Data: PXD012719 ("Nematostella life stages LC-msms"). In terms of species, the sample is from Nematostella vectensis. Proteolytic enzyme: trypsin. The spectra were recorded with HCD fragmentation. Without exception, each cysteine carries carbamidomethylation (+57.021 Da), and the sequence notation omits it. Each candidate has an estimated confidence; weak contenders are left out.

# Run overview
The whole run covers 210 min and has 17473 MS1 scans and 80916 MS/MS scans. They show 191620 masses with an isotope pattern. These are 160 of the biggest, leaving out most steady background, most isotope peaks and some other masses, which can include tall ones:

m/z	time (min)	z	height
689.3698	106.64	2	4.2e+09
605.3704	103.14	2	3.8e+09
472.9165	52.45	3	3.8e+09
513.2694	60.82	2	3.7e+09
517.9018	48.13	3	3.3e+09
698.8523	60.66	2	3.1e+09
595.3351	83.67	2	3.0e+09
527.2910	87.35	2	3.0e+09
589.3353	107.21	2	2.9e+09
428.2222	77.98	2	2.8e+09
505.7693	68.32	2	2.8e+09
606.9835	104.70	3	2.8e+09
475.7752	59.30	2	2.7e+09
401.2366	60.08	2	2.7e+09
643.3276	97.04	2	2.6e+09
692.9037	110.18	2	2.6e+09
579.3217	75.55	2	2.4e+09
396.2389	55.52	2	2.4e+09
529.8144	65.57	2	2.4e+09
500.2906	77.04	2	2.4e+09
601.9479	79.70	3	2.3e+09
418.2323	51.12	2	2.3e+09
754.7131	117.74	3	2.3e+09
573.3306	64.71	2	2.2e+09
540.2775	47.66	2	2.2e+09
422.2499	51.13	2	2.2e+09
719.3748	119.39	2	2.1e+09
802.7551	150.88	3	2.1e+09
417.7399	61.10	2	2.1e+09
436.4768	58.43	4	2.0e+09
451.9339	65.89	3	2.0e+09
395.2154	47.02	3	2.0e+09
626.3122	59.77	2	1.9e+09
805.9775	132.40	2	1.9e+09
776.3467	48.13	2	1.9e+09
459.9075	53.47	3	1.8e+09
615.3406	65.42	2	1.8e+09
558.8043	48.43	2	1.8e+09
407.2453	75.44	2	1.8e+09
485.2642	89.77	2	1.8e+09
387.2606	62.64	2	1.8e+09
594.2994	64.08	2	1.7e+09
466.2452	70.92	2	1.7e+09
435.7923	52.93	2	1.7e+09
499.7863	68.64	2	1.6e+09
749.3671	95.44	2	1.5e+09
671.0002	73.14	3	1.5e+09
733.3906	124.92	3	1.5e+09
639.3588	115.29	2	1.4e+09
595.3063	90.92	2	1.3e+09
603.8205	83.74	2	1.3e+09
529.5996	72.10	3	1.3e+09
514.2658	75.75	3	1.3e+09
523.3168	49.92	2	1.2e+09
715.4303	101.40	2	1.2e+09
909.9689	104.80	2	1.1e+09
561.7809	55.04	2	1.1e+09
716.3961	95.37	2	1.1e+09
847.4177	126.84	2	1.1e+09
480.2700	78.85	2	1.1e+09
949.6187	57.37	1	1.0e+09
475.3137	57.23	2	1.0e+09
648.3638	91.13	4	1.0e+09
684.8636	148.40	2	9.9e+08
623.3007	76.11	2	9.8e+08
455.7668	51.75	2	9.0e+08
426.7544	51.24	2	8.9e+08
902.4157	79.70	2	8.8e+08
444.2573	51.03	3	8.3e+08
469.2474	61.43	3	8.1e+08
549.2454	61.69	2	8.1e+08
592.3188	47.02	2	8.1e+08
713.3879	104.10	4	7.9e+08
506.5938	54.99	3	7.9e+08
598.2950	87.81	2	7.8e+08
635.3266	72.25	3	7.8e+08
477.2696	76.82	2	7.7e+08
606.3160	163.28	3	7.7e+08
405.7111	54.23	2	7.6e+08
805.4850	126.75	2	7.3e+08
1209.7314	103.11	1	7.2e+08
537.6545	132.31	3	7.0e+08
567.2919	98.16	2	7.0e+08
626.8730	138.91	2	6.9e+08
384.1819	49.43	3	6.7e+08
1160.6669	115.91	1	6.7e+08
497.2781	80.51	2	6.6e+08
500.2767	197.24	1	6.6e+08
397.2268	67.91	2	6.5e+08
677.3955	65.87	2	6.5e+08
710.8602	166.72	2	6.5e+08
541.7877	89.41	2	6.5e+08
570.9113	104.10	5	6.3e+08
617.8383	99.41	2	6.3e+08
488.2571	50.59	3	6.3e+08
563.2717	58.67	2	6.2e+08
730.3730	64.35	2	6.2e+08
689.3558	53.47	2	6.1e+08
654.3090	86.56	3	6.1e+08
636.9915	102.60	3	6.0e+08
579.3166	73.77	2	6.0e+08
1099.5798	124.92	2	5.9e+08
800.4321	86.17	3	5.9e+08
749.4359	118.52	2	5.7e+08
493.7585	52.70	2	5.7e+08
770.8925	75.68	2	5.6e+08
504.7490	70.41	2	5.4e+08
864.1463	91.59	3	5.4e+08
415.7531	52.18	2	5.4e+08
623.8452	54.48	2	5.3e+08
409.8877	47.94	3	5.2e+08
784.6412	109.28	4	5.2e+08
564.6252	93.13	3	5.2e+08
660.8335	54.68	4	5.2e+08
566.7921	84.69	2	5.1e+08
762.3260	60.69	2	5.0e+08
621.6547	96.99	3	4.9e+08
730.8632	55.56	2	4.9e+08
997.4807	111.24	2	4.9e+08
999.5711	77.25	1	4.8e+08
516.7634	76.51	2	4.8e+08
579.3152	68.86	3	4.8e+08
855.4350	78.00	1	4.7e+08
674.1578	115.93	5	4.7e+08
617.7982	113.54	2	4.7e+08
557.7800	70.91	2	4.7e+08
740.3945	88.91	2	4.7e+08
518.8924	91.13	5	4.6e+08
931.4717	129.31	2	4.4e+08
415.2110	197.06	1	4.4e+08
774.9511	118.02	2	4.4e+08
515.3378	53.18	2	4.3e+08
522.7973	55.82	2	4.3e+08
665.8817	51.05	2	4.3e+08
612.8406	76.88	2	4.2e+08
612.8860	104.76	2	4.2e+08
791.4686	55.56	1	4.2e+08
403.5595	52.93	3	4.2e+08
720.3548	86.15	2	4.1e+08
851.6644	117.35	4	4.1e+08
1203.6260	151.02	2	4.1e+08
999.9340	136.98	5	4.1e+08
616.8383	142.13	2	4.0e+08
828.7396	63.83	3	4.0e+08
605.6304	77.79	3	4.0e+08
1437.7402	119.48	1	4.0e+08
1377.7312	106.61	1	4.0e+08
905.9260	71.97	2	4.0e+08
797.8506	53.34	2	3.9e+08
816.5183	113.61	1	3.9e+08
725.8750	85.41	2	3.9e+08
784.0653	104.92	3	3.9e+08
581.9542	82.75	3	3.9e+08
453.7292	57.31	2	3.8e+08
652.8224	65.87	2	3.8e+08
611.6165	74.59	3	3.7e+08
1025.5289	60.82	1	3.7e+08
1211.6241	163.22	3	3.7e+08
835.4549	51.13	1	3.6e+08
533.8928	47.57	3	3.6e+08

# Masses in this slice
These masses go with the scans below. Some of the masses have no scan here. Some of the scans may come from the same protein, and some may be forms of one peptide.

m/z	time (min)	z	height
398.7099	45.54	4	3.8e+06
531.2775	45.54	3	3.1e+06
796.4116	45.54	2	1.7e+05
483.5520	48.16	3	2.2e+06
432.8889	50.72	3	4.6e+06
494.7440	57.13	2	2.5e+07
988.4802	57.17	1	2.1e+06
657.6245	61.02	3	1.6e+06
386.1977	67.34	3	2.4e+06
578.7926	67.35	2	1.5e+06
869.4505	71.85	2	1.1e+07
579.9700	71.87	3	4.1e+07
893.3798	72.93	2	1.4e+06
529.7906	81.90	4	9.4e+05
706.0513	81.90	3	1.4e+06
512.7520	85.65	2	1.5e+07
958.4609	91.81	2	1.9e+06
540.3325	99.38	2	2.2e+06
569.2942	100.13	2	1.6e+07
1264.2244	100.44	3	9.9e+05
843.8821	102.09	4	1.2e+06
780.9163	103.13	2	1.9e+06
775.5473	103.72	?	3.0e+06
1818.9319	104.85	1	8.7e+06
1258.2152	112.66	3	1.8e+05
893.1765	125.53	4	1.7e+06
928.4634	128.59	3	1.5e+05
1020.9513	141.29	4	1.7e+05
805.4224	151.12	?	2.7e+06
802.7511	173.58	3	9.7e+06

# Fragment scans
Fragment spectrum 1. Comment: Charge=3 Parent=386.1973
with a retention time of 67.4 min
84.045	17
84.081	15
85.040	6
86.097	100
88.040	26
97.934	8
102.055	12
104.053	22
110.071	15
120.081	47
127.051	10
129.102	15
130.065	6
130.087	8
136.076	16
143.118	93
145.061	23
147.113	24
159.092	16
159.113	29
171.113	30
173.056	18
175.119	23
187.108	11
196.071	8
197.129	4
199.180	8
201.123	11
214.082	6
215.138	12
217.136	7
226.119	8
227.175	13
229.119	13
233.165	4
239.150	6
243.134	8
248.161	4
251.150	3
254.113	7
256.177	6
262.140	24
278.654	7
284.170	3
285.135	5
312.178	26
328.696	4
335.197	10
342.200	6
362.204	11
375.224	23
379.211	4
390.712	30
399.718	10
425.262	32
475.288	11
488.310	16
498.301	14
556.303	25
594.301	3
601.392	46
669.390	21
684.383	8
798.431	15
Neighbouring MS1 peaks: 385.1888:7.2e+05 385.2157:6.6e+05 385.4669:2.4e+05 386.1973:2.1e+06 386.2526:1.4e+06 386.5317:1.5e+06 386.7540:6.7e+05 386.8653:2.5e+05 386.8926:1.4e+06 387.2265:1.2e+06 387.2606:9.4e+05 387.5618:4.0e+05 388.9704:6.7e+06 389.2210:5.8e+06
Match: DGSVELMLHR
P(correct): 0.99
From: Alpha-mannosidase (NEMVEDRAFT_v1g244860, A7SFA1)
Identified fragments: 84.045 -> imm. E-H2O; 86.097 -> imm. L/I; 88.040 -> a1; 102.055 -> imm. E; 104.053 -> imm. M; 110.071 -> imm. H; 145.061 -> a2; 173.056 -> b2; 175.119 -> y1; 278.654 -> y4²⁺; 312.178 -> y2; 335.197 -> y5²⁺; 342.200 -> internal VEL; 390.712 -> y6-H2O²⁺; 399.718 -> y6²⁺; 425.262 -> y3; 556.303 -> y4; 669.390 -> y5; 798.431 -> y6

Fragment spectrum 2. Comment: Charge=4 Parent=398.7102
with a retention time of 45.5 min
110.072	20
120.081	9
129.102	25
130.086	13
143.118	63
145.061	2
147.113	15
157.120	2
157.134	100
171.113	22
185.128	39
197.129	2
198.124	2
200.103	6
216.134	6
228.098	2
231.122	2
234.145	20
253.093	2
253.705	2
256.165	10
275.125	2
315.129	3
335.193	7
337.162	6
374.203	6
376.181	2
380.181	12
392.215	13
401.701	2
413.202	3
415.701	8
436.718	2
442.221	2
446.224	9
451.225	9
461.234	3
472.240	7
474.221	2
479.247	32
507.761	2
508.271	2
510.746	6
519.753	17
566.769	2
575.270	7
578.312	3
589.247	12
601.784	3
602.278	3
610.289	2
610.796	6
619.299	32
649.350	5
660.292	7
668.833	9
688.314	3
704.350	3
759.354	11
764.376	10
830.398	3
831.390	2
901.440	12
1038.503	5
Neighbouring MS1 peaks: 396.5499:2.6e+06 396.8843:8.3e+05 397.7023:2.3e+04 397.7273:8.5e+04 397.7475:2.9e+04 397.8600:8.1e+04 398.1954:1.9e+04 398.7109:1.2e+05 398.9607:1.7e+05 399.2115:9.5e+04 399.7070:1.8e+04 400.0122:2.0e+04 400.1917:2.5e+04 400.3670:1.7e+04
Match: ALAVAQHHDAVSGTSK
P(correct): 0.99
From: Alpha-mannosidase (NEMVEDRAFT_v1g244860, A7SFA1)
Identified fragments: 110.072 -> imm. H; 129.102 -> y1-H2O; 130.086 -> y1-NH3; 143.118 -> internal AV-CO; 145.061 -> internal SG; 147.113 -> y1; 157.134 -> a2; 171.113 -> internal AV; 185.128 -> b2; 200.103 -> internal AQ; 216.134 -> y2-H2O; 231.122 -> y5-H2O²⁺; 234.145 -> y2; 253.093 -> internal HD; 256.165 -> b3; 275.125 -> internal HH; 335.193 -> y3; 337.162 -> internal AQH; 374.203 -> y4-H2O; 392.215 -> y4; 413.202 -> y12³⁺; 442.221 -> y9-H2O²⁺; 446.224 -> y13³⁺; 451.225 -> y9²⁺; 461.234 -> y5-H2O; 472.240 -> b9²⁺; 474.221 -> internal AQHH; 479.247 -> y5; 507.761 -> b10²⁺; 510.746 -> y10-H2O²⁺; 519.753 -> y10²⁺; 575.270 -> y11-NH3²⁺; 578.312 -> y6; 610.289 -> y12-H2O²⁺; 619.299 -> y12²⁺; 649.350 -> y7; 668.833 -> y13²⁺; 704.350 -> y14²⁺; 764.376 -> y8; 901.440 -> y9; 1038.503 -> y10

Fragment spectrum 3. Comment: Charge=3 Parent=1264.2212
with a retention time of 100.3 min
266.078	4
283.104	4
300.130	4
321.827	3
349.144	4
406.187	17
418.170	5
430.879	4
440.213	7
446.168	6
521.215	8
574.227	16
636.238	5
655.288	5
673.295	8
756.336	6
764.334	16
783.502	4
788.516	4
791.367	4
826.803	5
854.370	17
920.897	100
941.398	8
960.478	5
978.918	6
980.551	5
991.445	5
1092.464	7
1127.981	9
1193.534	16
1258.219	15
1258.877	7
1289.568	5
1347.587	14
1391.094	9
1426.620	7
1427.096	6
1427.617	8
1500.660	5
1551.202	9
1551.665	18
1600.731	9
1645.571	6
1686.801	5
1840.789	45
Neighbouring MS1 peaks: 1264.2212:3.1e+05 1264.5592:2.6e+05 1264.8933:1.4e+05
Match: QNGYQVTFASPLGGDAPMDPGSYQDWKDKDDACR as its M+1 isotope
P(correct): 0.90
From: DJ-1/PfpI domain-containing protein (NEMVEDRAFT_v1g231045, A7SWG9)
Identified fragments: 283.104 -> b3-NH3; 300.130 -> b3; 406.187 -> y3; 440.213 -> internal PLGGD; 446.168 -> b4-NH3; 521.215 -> y4; 574.227 -> b5-NH3; 636.238 -> y5; 673.295 -> b6-NH3; 764.334 -> y6; 791.367 -> b7; 920.897 -> y15²⁺; 1092.464 -> y18²⁺; 1127.981 -> y19²⁺; 1193.534 -> y9; 1258.219 -> parent-NH3³⁺; 1347.587 -> y24²⁺; 1391.094 -> y25²⁺; 1426.620 -> y26²⁺; 1840.789 -> y15

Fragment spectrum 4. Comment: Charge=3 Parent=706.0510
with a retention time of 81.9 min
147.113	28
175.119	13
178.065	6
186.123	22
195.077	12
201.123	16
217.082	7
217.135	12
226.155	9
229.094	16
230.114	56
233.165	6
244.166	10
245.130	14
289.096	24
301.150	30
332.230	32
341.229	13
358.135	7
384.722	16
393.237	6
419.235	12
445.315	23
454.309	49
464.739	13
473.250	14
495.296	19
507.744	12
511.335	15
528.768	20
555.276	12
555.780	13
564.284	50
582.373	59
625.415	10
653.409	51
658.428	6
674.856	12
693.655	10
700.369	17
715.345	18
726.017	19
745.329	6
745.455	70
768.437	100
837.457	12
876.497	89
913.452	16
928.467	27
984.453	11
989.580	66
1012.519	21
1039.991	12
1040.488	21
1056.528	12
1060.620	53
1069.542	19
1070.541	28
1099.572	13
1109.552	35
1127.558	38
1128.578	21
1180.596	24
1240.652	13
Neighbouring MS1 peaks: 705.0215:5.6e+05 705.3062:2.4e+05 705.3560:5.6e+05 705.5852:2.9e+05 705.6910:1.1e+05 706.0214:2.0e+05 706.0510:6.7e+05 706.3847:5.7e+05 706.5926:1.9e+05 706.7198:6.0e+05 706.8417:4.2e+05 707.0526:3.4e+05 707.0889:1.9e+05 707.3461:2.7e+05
Match: RLAIGAADCQALMSNVIGKK
P(correct): 0.99
From: Alpha-mannosidase (NEMVEDRAFT_v1g244860, A7SFA1)
Identified fragments: 147.113 -> y1; 186.123 -> internal GK; 217.135 -> internal LM-CO; 245.130 -> internal LM; 289.096 -> internal CQ; 301.150 -> internal SNV; 332.230 -> y3; 341.229 -> b3; 384.722 -> b8²⁺; 445.315 -> y4; 454.309 -> b4; 464.739 -> b9²⁺; 495.296 -> y9²⁺; 511.335 -> b5; 528.768 -> b10²⁺; 555.276 -> b11-H2O²⁺; 555.780 -> b11-H2O²⁺ M+1; 564.284 -> b11²⁺; 582.373 -> b6; 625.415 -> a7; 653.409 -> b7; 658.428 -> y6; 674.856 -> y12²⁺; 700.369 -> parent-NH3³⁺; 745.455 -> y7; 768.437 -> b8; 876.497 -> y8; 928.467 -> b9; 989.580 -> y9; 1056.528 -> b10; 1060.620 -> y10; 1099.572 -> a11; 1109.552 -> b11-H2O; 1127.558 -> b11; 1240.652 -> b12

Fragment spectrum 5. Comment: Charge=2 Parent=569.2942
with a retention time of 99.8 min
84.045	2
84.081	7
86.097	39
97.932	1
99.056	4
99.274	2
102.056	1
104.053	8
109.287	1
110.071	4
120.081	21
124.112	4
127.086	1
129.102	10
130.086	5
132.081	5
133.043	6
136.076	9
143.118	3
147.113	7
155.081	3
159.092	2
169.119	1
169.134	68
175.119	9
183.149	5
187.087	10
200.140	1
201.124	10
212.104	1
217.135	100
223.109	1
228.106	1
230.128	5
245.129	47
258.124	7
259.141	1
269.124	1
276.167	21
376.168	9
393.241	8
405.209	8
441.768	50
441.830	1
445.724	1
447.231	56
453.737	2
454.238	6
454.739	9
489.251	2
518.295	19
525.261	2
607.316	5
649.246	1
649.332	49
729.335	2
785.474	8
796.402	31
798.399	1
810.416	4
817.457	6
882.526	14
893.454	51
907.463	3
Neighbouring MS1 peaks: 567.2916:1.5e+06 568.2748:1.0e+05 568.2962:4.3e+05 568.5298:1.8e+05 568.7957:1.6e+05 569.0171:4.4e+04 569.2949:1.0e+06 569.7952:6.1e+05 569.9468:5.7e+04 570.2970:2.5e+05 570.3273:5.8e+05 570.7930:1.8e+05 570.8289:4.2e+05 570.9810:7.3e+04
Match: LMPFMLETR
P(correct): 0.99
From: DJ-1/PfpI domain-containing protein (NEMVEDRAFT_v1g231045, A7SWG9)
Identified fragments: 84.045 -> imm. E-H2O; 86.097 -> imm. L/I; 102.056 -> imm. E; 104.053 -> imm. M; 120.081 -> imm. F; 175.119 -> y1; 217.135 -> a2; 245.129 -> b2; 259.141 -> y2-NH3; 276.167 -> y2; 376.168 -> internal MPF; 405.209 -> y3; 447.231 -> y7²⁺; 489.251 -> b4; 518.295 -> y4; 649.332 -> y5; 796.402 -> y6; 893.454 -> y7

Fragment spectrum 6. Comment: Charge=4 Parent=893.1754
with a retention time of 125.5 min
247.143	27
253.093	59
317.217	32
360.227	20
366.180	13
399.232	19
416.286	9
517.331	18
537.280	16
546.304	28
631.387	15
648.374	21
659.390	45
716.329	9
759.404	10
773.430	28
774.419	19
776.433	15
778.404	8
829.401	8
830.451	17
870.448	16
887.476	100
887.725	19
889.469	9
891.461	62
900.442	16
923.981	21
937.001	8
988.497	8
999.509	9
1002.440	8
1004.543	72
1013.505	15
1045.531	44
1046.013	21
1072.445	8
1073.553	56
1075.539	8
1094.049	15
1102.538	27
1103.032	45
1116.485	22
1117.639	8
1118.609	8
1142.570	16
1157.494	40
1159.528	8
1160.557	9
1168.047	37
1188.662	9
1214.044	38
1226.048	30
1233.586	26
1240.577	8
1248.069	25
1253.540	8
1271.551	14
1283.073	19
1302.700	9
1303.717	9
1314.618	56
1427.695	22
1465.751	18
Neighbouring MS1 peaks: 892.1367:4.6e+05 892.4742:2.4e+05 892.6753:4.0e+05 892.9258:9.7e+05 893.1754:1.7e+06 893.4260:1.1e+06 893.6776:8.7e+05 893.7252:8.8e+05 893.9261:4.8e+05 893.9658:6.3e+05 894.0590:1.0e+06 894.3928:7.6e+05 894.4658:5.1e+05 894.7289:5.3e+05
Match: RLEFINGGWCMNDEAATHYNAIIDQMTVGLK as its M+2 isotope
P(correct): 0.90
From: Alpha-mannosidase (NEMVEDRAFT_v1g244860, A7SFA1)
Identified fragments: 317.217 -> y3; 399.232 -> b3; 416.286 -> y4; 517.331 -> y5; 537.280 -> b9²⁺; 546.304 -> b4; 648.374 -> y6; 659.390 -> b5; 759.404 -> y7-NH3; 773.430 -> b6; 776.433 -> y7; 830.451 -> b7; 870.448 -> b8-NH3; 887.476 -> b8; 891.461 -> y8; 1004.543 -> y9; 1045.531 -> y19²⁺; 1073.553 -> b9; 1102.538 -> y20²⁺; 1103.032 -> y20²⁺ M+1; 1117.639 -> y10; 1159.528 -> y21-NH3²⁺; 1168.047 -> y21²⁺; 1188.662 -> y11; 1226.048 -> b21²⁺; 1233.586 -> b10; 1248.069 -> y22²⁺; 1302.700 -> y12; 1465.751 -> y13

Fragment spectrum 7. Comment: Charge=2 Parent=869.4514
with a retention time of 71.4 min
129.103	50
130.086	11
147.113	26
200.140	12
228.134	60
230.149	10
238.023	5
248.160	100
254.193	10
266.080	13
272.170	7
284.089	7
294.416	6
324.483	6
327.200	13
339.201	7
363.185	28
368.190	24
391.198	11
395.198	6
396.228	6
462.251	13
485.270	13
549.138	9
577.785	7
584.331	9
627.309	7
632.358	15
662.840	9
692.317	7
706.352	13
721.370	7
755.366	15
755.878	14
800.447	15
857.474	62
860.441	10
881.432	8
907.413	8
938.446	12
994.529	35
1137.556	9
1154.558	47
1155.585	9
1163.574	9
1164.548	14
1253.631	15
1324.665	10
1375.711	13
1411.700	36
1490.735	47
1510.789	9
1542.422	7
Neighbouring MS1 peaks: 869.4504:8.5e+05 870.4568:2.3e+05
Match: GGIVSAVCHGPAGIVDTK
P(correct): 0.99
From: DJ-1/PfpI domain-containing protein (NEMVEDRAFT_v1g231045, A7SWG9)
Identified fragments: 129.103 -> y1-H2O; 130.086 -> y1-NH3; 147.113 -> y1; 200.140 -> a3; 228.134 -> b3; 230.149 -> y2-H2O; 248.160 -> y2; 327.200 -> b4; 339.201 -> internal PAGI; 363.185 -> y3; 396.228 -> b5-H2O; 462.251 -> y4; 485.270 -> b6; 577.785 -> y11²⁺; 584.331 -> b7; 627.309 -> y12²⁺; 632.358 -> y6; 662.840 -> y13²⁺; 706.352 -> y14²⁺; 755.878 -> y15²⁺; 800.447 -> y8; 857.474 -> y9; 860.441 -> parent-H2O²⁺; 881.432 -> b9; 938.446 -> b10; 994.529 -> y10; 1154.558 -> y11; 1163.574 -> b13; 1253.631 -> y12; 1324.665 -> y13; 1375.711 -> b15; 1411.700 -> y14; 1490.735 -> b16; 1510.789 -> y15

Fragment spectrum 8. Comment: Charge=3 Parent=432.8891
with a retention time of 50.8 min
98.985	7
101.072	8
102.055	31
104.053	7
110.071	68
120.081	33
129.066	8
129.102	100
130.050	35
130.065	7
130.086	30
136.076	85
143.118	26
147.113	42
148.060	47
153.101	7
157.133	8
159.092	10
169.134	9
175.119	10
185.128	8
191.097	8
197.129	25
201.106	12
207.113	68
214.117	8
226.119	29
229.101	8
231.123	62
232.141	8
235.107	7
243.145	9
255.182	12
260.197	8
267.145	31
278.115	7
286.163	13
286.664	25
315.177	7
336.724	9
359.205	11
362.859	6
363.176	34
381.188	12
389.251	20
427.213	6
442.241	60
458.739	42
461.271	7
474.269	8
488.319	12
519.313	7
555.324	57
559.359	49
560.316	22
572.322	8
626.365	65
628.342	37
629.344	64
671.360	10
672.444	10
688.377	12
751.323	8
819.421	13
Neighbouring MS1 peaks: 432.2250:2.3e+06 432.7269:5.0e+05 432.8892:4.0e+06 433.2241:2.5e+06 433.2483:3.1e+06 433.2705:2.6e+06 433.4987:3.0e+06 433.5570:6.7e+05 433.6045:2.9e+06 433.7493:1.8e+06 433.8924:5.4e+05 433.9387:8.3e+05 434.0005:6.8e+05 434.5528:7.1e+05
Match: DKHPMQWNIK
P(correct): 0.99
From: Alpha-mannosidase (NEMVEDRAFT_v1g244860, A7SFA1)
Identified fragments: 101.072 -> imm. Q; 104.053 -> imm. M; 110.071 -> imm. H; 129.102 -> y1-H2O; 130.086 -> y1-NH3; 147.113 -> y1; 159.092 -> imm. W; 191.097 -> b3²⁺; 226.119 -> b2-H2O; 260.197 -> y2; 363.176 -> b3-H2O; 381.188 -> b3; 427.213 -> parent-NH3³⁺; 458.739 -> y7²⁺; 560.316 -> y4; 688.377 -> y5; 819.421 -> y6
Looks chimeric with: RAVDLALAVNKK (3+, m/z 433.27): 389.251 -> y3; 442.241 -> b4; 488.319 -> y4; 555.324 -> b5; 559.359 -> y5; 626.365 -> b6; 672.444 -> y6

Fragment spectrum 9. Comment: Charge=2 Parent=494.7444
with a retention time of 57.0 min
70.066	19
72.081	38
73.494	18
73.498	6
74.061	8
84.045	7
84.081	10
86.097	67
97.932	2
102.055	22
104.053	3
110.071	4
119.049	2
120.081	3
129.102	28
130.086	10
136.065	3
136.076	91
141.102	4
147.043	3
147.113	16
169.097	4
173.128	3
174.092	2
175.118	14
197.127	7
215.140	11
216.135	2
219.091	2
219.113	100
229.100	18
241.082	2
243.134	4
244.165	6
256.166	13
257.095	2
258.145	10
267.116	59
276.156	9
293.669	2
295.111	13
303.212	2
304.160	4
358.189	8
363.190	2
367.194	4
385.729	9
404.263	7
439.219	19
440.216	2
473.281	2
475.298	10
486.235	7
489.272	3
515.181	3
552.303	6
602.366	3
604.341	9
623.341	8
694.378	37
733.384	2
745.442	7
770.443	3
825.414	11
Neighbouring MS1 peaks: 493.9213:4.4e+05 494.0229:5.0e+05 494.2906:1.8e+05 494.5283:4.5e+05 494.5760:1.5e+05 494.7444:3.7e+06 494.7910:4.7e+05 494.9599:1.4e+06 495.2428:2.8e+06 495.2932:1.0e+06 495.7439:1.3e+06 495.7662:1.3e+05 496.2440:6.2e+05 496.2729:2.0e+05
Match: YMAAIYEK
P(correct): 0.99
From: DJ-1/PfpI domain-containing protein (NEMVEDRAFT_v1g231045, A7SWG9)
Identified fragments: 84.045 -> imm. E-H2O; 84.081 -> imm. K-NH3; 86.097 -> imm. L/I; 102.055 -> imm. E; 104.053 -> imm. M; 129.102 -> y1-H2O; 130.086 -> y1-NH3; 136.076 -> imm. Y; 147.113 -> y1; 256.166 -> internal AAI; 258.145 -> y2-H2O; 267.116 -> a2; 276.156 -> y2; 295.111 -> b2; 439.219 -> y3; 486.235 -> parent-NH3²⁺; 552.303 -> y4; 623.341 -> y5; 694.378 -> y6; 825.414 -> y7

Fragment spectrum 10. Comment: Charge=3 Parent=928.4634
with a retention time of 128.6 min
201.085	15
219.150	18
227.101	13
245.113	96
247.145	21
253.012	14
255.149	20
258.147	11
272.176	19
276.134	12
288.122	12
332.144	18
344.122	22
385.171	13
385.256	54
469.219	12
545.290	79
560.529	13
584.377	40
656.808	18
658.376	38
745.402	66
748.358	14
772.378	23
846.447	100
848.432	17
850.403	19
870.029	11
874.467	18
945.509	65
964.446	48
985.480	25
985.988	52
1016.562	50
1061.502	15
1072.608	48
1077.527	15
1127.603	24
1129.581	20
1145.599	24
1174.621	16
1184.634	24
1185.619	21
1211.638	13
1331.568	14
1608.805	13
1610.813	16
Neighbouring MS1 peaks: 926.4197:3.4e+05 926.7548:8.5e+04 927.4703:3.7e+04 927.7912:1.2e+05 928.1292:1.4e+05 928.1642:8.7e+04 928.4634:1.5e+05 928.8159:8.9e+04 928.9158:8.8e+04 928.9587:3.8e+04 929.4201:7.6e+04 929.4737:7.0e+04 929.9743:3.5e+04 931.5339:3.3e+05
Match: VFKEDEIIAEMTETEAVTSLCPLR as its M+2 isotope
P(correct): 0.90
From: Bardet-Biedl syndrome 2 protein homolog (NEMVEDRAFT_v1g235159, A7S9V7)
Identified fragments: 219.150 -> a2; 247.145 -> b2; 258.147 -> internal KE; 332.144 -> internal TET; 385.256 -> y3; 545.290 -> y4; 658.376 -> y5; 745.402 -> y6; 748.358 -> b6; 846.447 -> y7; 945.509 -> y8; 1016.562 -> y9; 1127.603 -> y10-H2O; 1145.599 -> y10; 1174.621 -> b10

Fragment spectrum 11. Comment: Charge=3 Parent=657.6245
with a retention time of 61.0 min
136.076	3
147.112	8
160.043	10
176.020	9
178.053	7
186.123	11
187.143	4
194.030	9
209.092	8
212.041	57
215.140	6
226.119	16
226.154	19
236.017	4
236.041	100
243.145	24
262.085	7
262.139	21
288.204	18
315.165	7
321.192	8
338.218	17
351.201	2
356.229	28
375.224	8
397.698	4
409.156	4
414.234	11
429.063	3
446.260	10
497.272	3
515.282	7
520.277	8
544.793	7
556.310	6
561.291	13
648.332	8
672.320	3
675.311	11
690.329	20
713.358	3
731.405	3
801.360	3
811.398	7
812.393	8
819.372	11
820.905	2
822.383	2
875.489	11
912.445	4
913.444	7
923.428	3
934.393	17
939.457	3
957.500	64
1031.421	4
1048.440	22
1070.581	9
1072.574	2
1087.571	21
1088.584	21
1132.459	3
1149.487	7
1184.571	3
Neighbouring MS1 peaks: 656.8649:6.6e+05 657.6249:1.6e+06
Match: GKEVTCFTNDEEDAIDK
P(correct): 0.99
From: DJ-1/PfpI domain-containing protein (NEMVEDRAFT_v1g231045, A7SWG9)
Identified fragments: 147.112 -> y1; 186.123 -> b2; 262.139 -> y2; 315.165 -> b3; 375.224 -> y3; 409.156 -> internal TCF; 414.234 -> b4; 446.260 -> y4; 497.272 -> b5-H2O; 515.282 -> b5; 561.291 -> y5; 672.320 -> y6-H2O; 675.311 -> b6; 690.329 -> y6; 801.360 -> y7-H2O; 819.372 -> y7; 822.383 -> b7; 923.428 -> b8; 934.393 -> y8; 1031.421 -> y9-NH3; 1048.440 -> y9; 1132.459 -> y10-NH3; 1149.487 -> y10

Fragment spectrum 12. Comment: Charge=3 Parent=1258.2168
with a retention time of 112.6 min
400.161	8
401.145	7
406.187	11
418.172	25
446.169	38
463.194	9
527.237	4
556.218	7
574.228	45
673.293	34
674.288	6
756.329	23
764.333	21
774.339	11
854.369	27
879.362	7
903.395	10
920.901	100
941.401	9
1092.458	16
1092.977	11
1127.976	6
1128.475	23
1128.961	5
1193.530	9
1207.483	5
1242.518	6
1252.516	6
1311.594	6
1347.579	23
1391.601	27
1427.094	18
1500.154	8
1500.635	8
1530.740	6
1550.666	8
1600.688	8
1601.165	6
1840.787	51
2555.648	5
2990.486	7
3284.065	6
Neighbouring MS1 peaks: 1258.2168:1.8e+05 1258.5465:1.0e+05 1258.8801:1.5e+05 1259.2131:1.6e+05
Match: [-17.0265]-QNGYQVTFASPLGGDAPMDPGSYQDWKDKDDACR
P(correct): 0.90
From: DJ-1/PfpI domain-containing protein (NEMVEDRAFT_v1g231045, A7SWG9)
Identified fragments: 401.145 -> internal MDPG; 406.187 -> y3; 418.172 -> a4; 446.169 -> b4; 463.194 -> internal NGYQ; 556.218 -> b5-H2O; 574.228 -> b5; 673.293 -> b6; 756.329 -> b7-H2O; 764.333 -> y6; 774.339 -> b7; 879.362 -> y7; 903.395 -> b8-H2O; 920.901 -> y15²⁺; 1092.458 -> y18²⁺; 1127.976 -> y19²⁺; 1193.530 -> y9; 1242.518 -> y22²⁺; 1347.579 -> y24²⁺; 1500.154 -> y27²⁺; 1550.666 -> y28²⁺; 1840.787 -> y15

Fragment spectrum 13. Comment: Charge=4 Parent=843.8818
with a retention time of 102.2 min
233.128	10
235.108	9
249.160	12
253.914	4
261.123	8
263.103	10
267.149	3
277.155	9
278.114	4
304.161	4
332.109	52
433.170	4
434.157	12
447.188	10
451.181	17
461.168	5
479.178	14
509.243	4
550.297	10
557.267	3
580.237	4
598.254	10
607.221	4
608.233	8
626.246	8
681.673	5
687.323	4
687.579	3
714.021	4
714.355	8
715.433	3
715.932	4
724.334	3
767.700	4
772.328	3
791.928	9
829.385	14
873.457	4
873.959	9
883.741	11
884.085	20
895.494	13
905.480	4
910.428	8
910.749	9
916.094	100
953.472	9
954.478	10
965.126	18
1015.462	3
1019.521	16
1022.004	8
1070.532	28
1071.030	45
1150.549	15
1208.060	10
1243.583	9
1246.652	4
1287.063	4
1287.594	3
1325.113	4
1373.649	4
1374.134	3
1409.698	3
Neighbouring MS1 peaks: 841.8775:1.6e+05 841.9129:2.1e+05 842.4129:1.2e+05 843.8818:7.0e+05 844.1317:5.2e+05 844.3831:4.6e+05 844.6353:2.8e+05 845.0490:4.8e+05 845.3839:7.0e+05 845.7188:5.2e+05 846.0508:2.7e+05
Match: TDDFFPYADCPHCYWTGYFTSRPALKR as its M+1 isotope
P(correct): 0.90
From: Alpha-mannosidase (NEMVEDRAFT_v1g244860, A7SFA1)
Identified fragments: 233.128 -> internal PY-CO; 235.108 -> internal YA; 261.123 -> internal PY; 263.103 -> internal DF; 332.109 -> b3; 447.188 -> internal PYAD; 451.181 -> a4; 461.168 -> b4-H2O; 479.178 -> b4; 598.254 -> a5; 607.221 -> internal PYADC; 608.233 -> b5-H2O; 626.246 -> b5; 681.673 -> y16³⁺; 714.021 -> y17³⁺; 714.355 -> y17³⁺ M+1; 791.928 -> y13²⁺; 829.385 -> y20³⁺; 873.457 -> y14²⁺; 873.959 -> y14²⁺ M+1; 883.741 -> y21³⁺; 916.094 -> y22³⁺; 953.472 -> y15²⁺; 965.126 -> y23³⁺; 1022.004 -> y16²⁺; 1070.532 -> y17²⁺; 1071.030 -> y17²⁺ M+1; 1150.549 -> y18²⁺; 1208.060 -> y19²⁺; 1243.583 -> y20²⁺; 1325.113 -> y21²⁺; 1373.649 -> y22²⁺

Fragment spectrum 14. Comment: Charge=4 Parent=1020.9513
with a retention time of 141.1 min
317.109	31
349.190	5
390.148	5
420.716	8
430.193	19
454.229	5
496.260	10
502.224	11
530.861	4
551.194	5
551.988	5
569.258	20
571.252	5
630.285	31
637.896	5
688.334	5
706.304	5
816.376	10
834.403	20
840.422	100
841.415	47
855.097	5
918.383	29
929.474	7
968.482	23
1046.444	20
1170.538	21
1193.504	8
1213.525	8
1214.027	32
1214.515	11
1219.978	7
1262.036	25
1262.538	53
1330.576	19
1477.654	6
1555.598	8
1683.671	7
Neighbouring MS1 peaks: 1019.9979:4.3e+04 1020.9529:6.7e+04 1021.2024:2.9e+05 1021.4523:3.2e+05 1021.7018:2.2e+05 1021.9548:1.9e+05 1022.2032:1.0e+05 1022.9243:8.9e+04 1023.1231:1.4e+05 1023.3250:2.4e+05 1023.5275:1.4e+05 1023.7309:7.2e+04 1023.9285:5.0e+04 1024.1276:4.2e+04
Match: NSDIFTGVLYNGYNPPPGFCFDQFCSDQPIQDDPR
P(correct): 0.90
From: Alpha-mannosidase (NEMVEDRAFT_v1g244860, A7SFA1)
Identified fragments: 317.109 -> b3; 349.190 -> internal PPPG; 420.716 -> y7²⁺; 430.193 -> b4; 454.229 -> internal DQPI; 496.260 -> internal PPPGF; 502.224 -> y4; 551.194 -> internal CFDQ; 569.258 -> internal PIQDD; 630.285 -> y5; 706.304 -> internal PPGFCF; 816.376 -> b8-H2O; 834.403 -> b8; 840.422 -> y7; 929.474 -> b9-H2O; 968.482 -> y8; 1170.538 -> y10; 1213.525 -> y20²⁺; 1262.036 -> y21²⁺; 1262.538 -> y21²⁺ M+1; 1330.576 -> y11; 1477.654 -> y12

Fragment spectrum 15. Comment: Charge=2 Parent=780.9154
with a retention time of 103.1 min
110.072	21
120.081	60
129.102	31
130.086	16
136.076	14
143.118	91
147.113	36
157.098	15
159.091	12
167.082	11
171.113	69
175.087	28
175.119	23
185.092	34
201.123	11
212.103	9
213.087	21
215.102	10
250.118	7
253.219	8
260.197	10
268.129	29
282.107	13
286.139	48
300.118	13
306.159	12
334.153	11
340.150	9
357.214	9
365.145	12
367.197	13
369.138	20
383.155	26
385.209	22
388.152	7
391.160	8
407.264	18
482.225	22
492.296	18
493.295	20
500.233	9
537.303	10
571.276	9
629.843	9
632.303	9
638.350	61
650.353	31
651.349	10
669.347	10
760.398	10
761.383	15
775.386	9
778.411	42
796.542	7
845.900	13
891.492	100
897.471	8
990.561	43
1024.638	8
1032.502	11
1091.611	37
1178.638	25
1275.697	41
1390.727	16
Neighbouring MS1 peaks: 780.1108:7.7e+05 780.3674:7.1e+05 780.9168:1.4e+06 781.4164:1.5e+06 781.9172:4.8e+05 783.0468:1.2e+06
Match: AVDPSTVIQNEFIK
P(correct): 0.99
From: Alpha-mannosidase (NEMVEDRAFT_v1g244860, A7SFA1)
Identified fragments: 120.081 -> imm. F; 129.102 -> y1-H2O; 130.086 -> y1-NH3; 143.118 -> a2; 147.113 -> y1; 157.098 -> internal PS-CO; 167.082 -> internal PS-H2O; 171.113 -> b2; 185.092 -> internal PS; 201.123 -> internal TV; 213.087 -> internal DP; 215.102 -> internal VD; 260.197 -> y2; 268.129 -> b3-H2O; 282.107 -> internal DPS-H2O; 286.139 -> b3; 300.118 -> internal DPS; 385.209 -> internal PSTV; 391.160 -> internal NEF; 407.264 -> y3; 537.303 -> y9-H2O²⁺; 571.276 -> b6; 629.843 -> y11-NH3²⁺; 638.350 -> y11²⁺; 650.353 -> y5; 760.398 -> y6-H2O; 761.383 -> y6-NH3; 778.411 -> y6; 891.492 -> y7; 990.561 -> y8; 1091.611 -> y9; 1178.638 -> y10; 1275.697 -> y11; 1390.727 -> y12

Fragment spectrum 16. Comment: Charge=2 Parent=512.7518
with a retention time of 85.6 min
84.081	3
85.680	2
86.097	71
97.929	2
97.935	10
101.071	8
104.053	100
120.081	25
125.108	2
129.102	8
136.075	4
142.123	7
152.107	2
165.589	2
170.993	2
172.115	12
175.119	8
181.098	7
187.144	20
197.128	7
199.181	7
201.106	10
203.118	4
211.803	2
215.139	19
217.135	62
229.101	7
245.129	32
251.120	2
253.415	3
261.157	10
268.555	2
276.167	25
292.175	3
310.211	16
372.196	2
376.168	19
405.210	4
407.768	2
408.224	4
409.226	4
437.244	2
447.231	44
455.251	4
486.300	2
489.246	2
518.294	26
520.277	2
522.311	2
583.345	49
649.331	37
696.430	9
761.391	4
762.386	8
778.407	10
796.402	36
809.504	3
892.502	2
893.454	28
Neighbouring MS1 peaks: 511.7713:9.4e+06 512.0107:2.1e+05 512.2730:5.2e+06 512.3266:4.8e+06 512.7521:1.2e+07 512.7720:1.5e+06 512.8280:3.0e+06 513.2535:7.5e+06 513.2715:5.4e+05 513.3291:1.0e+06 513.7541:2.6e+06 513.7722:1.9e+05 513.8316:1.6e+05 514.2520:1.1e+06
Compared with scan 5, this peptide measures about 113.08 Da lighter. Shared peaks include scan 5's y1, y2, y3, y4, y5, y6, y7 and y7²⁺. Shifted by that mass: that scan's b4 to 376.168 (b3 here).
Match: MPFMLETR
P(correct): 0.99
From: DJ-1/PfpI domain-containing protein (NEMVEDRAFT_v1g231045, A7SWG9)
Identified fragments: 86.097 -> imm. L/I; 104.053 -> imm. M; 120.081 -> imm. F; 175.119 -> y1; 201.106 -> a2; 217.135 -> internal PF-CO; 229.101 -> b2; 245.129 -> internal PF; 276.167 -> y2; 376.168 -> b3; 405.210 -> y3; 447.231 -> y7²⁺; 518.294 -> y4; 649.331 -> y5; 796.402 -> y6; 893.454 -> y7

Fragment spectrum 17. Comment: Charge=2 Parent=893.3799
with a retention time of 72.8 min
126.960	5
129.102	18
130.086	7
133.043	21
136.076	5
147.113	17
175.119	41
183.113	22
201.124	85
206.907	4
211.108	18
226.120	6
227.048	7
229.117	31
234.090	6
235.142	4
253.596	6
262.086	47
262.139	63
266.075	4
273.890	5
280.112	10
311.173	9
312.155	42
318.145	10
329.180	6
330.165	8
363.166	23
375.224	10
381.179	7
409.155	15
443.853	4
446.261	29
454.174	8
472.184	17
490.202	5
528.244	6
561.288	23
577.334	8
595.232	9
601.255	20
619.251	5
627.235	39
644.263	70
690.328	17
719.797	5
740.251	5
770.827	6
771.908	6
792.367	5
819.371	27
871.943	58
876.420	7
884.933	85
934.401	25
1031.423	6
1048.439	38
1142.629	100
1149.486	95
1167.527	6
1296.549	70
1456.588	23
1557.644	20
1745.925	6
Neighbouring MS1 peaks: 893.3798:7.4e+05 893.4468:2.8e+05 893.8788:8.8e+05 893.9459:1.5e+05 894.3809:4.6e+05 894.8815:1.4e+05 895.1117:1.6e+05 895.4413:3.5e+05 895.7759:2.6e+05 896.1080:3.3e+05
Relative to scan 11, this peptide measures about 185.11 Da lighter. Recurring here: scan 11's y3, y4, y5, y6, y7, y8, y9 and y10. Shifted by that mass: that scan's b6 to 490.202 (b4 here).
Match: EVTCFTNDEEDAIDK
P(correct): 0.99
From: DJ-1/PfpI domain-containing protein (NEMVEDRAFT_v1g231045, A7SWG9)
Identified fragments: 129.102 -> y1-H2O; 130.086 -> y1-NH3; 133.043 -> imm. C(cam); 147.113 -> y1; 201.124 -> a2; 211.108 -> b2-H2O; 229.117 -> b2; 234.090 -> internal TC-CO; 262.086 -> internal TC; 262.139 -> y2; 312.155 -> b3-H2O; 330.165 -> b3; 363.166 -> internal FTN; 375.224 -> y3; 409.155 -> internal TCF; 446.261 -> y4; 472.184 -> b4-H2O; 490.202 -> b4; 561.288 -> y5; 619.251 -> b5-H2O; 690.328 -> y6; 719.797 -> y12-H2O²⁺; 819.371 -> y7; 934.401 -> y8; 1031.423 -> y9-NH3; 1048.439 -> y9; 1149.486 -> y10; 1296.549 -> y11; 1456.588 -> y12; 1557.644 -> y13

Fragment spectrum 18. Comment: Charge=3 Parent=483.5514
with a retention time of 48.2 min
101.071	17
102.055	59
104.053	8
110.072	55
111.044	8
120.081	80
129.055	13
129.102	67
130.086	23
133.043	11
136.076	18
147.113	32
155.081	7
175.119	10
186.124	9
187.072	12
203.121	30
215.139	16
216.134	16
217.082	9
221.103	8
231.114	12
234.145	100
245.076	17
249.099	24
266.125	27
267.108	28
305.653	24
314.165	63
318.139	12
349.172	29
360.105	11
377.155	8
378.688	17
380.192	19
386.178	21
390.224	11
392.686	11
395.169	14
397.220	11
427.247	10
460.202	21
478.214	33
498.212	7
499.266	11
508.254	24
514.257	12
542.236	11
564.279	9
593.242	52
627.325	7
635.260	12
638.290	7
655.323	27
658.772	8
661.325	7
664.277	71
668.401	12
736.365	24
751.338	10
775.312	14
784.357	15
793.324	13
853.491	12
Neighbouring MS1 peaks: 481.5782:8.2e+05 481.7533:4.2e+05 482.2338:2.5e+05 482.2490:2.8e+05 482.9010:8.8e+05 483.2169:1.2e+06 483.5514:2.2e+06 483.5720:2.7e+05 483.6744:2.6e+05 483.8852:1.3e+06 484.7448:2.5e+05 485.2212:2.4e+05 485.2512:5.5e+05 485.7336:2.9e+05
Match: LEHQFEADEDSK as its M+1 isotope
P(correct): 0.99
From: Alpha-mannosidase (NEMVEDRAFT_v1g244860, A7SFA1)
Identified fragments: 101.071 -> imm. Q; 102.055 -> imm. E; 110.072 -> imm. H; 120.081 -> imm. F; 129.102 -> y1-H2O; 130.086 -> y1-NH3; 147.113 -> y1; 187.072 -> internal AD; 215.139 -> a2; 216.134 -> y2-H2O; 217.082 -> internal DE-CO; 234.145 -> y2; 245.076 -> internal DE; 249.099 -> internal EH-H2O; 266.125 -> internal HQ; 267.108 -> internal EH; 349.172 -> y3; 360.105 -> internal DED; 377.155 -> internal EHQ-H2O; 380.192 -> b3; 392.686 -> b6²⁺; 395.169 -> internal EHQ; 460.202 -> y4-H2O; 478.214 -> y4; 508.254 -> b4; 542.236 -> internal EHQF; 593.242 -> y5; 627.325 -> a5; 638.290 -> b5-NH3; 655.323 -> b5; 658.772 -> y11-H2O²⁺; 664.277 -> y6; 775.312 -> y7-H2O; 784.357 -> b6; 793.324 -> y7

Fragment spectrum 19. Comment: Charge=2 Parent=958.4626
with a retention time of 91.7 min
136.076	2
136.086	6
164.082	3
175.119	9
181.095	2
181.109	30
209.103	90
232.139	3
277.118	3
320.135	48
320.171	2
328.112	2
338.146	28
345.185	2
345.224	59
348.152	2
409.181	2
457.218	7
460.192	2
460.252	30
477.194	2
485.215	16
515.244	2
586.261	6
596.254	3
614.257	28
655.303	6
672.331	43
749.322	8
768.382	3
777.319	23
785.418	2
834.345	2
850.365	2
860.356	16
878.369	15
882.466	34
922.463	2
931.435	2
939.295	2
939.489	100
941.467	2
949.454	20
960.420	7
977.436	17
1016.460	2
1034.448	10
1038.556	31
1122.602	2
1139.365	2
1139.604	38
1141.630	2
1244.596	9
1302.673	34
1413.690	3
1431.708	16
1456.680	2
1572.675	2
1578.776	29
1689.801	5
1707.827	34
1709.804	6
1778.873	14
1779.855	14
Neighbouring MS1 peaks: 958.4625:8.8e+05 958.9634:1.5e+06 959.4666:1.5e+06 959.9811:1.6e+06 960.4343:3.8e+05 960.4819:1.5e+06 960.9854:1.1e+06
Match: HAEFEYTVGPIPDDLGR
P(correct): 0.99
From: Alpha-mannosidase (NEMVEDRAFT_v1g244860, A7SFA1)
Identified fragments: 136.076 -> imm. Y; 175.119 -> y1; 181.109 -> a2; 209.103 -> b2; 232.139 -> y2; 277.118 -> internal EF; 320.135 -> b3-H2O; 328.112 -> internal PDD; 338.146 -> b3; 345.224 -> y3; 457.218 -> a4; 460.252 -> y4; 477.194 -> internal AEFE; 485.215 -> b4; 586.261 -> a5; 614.257 -> b5; 655.303 -> y6-NH3; 672.331 -> y6; 749.322 -> a6; 768.382 -> y7-NH3; 777.319 -> b6; 785.418 -> y7; 860.356 -> b7-H2O; 878.369 -> b7; 882.466 -> y8; 922.463 -> y9-NH3; 939.489 -> y9; 949.454 -> parent-H2O²⁺; 977.436 -> b8; 1034.448 -> b9; 1038.556 -> y10; 1139.604 -> y11; 1244.596 -> b11; 1302.673 -> y12; 1413.690 -> y13-H2O; 1431.708 -> y13; 1456.680 -> b13; 1578.776 -> y14; 1689.801 -> y15-H2O; 1707.827 -> y15; 1778.873 -> y16

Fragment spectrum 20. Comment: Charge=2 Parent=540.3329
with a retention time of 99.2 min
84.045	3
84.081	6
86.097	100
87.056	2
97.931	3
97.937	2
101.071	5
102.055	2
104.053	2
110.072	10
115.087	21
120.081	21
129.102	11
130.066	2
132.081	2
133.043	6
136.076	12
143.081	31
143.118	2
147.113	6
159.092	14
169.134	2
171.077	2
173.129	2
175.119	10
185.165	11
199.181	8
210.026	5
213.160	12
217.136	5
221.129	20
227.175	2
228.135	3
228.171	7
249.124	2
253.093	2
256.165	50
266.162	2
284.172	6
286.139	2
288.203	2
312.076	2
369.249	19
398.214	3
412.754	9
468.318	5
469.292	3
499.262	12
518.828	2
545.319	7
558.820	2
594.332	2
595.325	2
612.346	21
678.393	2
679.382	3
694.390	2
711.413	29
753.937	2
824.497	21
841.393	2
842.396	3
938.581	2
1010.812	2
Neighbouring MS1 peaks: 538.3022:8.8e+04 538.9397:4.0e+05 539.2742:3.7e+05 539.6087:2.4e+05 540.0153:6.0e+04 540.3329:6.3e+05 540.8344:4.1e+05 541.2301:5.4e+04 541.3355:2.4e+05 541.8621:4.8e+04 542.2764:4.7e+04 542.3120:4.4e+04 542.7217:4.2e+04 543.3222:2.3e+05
Match: [+43.0058]-VIIVLTNHK
P(correct): 0.90
From: DJ-1/PfpI domain-containing protein (NEMVEDRAFT_v1g231045, A7SWG9)
Identified fragments: 84.081 -> imm. K-NH3; 86.097 -> imm. L/I; 87.056 -> imm. N; 110.072 -> imm. H; 115.087 -> a1; 129.102 -> y1-H2O; 143.081 -> b1; 147.113 -> y1; 185.165 -> internal IV-CO; 199.181 -> internal II-CO; 213.160 -> internal IV; 227.175 -> internal II; 228.171 -> a2; 256.165 -> b2; 266.162 -> y2-H2O; 284.172 -> y2; 369.249 -> b3; 398.214 -> y3; 412.754 -> y7²⁺; 468.318 -> b4; 469.292 -> y8²⁺; 499.262 -> y4; 594.332 -> y5-H2O; 595.325 -> y5-NH3; 612.346 -> y5; 694.390 -> y6-NH3; 711.413 -> y6; 824.497 -> y7

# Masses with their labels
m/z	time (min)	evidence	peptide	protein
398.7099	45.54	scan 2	ALAVAQHHDAVSGTSK	Alpha-mannosidase (A7SFA1)
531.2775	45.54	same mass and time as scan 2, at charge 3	ALAVAQHHDAVSGTSK	Alpha-mannosidase (A7SFA1)
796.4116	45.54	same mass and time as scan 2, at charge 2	ALAVAQHHDAVSGTSK	Alpha-mannosidase (A7SFA1)
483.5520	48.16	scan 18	LEHQFEADEDSK as its M+1 isotope	Alpha-mannosidase (A7SFA1)
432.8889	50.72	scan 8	DKHPMQWNIK	Alpha-mannosidase (A7SFA1)
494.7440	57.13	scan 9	YMAAIYEK	DJ-1/PfpI domain-containing protein (A7SWG9)
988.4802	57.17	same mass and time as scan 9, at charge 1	YMAAIYEK	DJ-1/PfpI domain-containing protein (A7SWG9)
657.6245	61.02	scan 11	GKEVTCFTNDEEDAIDK	DJ-1/PfpI domain-containing protein (A7SWG9)
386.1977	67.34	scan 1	DGSVELMLHR	Alpha-mannosidase (A7SFA1)
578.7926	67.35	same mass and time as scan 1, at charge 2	DGSVELMLHR	Alpha-mannosidase (A7SFA1)
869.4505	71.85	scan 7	GGIVSAVCHGPAGIVDTK	DJ-1/PfpI domain-containing protein (A7SWG9)
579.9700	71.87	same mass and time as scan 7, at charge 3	GGIVSAVCHGPAGIVDTK	DJ-1/PfpI domain-containing protein (A7SWG9)
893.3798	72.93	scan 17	EVTCFTNDEEDAIDK	DJ-1/PfpI domain-containing protein (A7SWG9)
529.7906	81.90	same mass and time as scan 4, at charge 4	RLAIGAADCQALMSNVIGKK	Alpha-mannosidase (A7SFA1)
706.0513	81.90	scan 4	RLAIGAADCQALMSNVIGKK	Alpha-mannosidase (A7SFA1)
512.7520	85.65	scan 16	MPFMLETR	DJ-1/PfpI domain-containing protein (A7SWG9)
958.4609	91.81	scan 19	HAEFEYTVGPIPDDLGR	Alpha-mannosidase (A7SFA1)
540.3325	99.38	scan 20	[+43.0058]-VIIVLTNHK	DJ-1/PfpI domain-containing protein (A7SWG9)
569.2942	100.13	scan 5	LMPFMLETR	DJ-1/PfpI domain-containing protein (A7SWG9)
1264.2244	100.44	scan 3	QNGYQVTFASPLGGDAPMDPGSYQDWKDKDDACR as its M+1 isotope	DJ-1/PfpI domain-containing protein (A7SWG9)
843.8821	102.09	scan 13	TDDFFPYADCPHCYWTGYFTSRPALKR as its M+1 isotope	Alpha-mannosidase (A7SFA1)
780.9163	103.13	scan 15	AVDPSTVIQNEFIK	Alpha-mannosidase (A7SFA1)
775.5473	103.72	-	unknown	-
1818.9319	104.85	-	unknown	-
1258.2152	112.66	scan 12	[-17.0265]-QNGYQVTFASPLGGDAPMDPGSYQDWKDKDDACR	DJ-1/PfpI domain-containing protein (A7SWG9)
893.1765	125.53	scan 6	RLEFINGGWCMNDEAATHYNAIIDQMTVGLK as its M+2 isotope	Alpha-mannosidase (A7SFA1)
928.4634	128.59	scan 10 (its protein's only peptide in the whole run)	VFKEDEIIAEMTETEAVTSLCPLR as its M+2 isotope	Bardet-Biedl syndrome 2 protein homolog (A7S9V7) (rests on one peptide)
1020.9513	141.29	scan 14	NSDIFTGVLYNGYNPPPGFCFDQFCSDQPIQDDPR	Alpha-mannosidase (A7SFA1)
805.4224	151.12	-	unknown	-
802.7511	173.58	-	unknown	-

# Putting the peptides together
- Scans 1, 2, 4, 6, 8, 13, 14, 15, 18 and 19: 10 peptides of Alpha-mannosidase (NEMVEDRAFT_v1g244860, A7SFA1). These scans cover residues 124-154, 227-261, 348-374, 409-424, 434-453, 579-592, 687-703, 782-791, 895-906 and 940-949 of its 1018 residues.
- Scans 3, 5, 7, 9, 11, 12, 16, 17 and 20: 8 peptides of DJ-1/PfpI domain-containing protein (NEMVEDRAFT_v1g231045, A7SWG9). These scans cover residues 5-13, 37-70, 112-137, 147-163 and 166-174 of its 222 residues.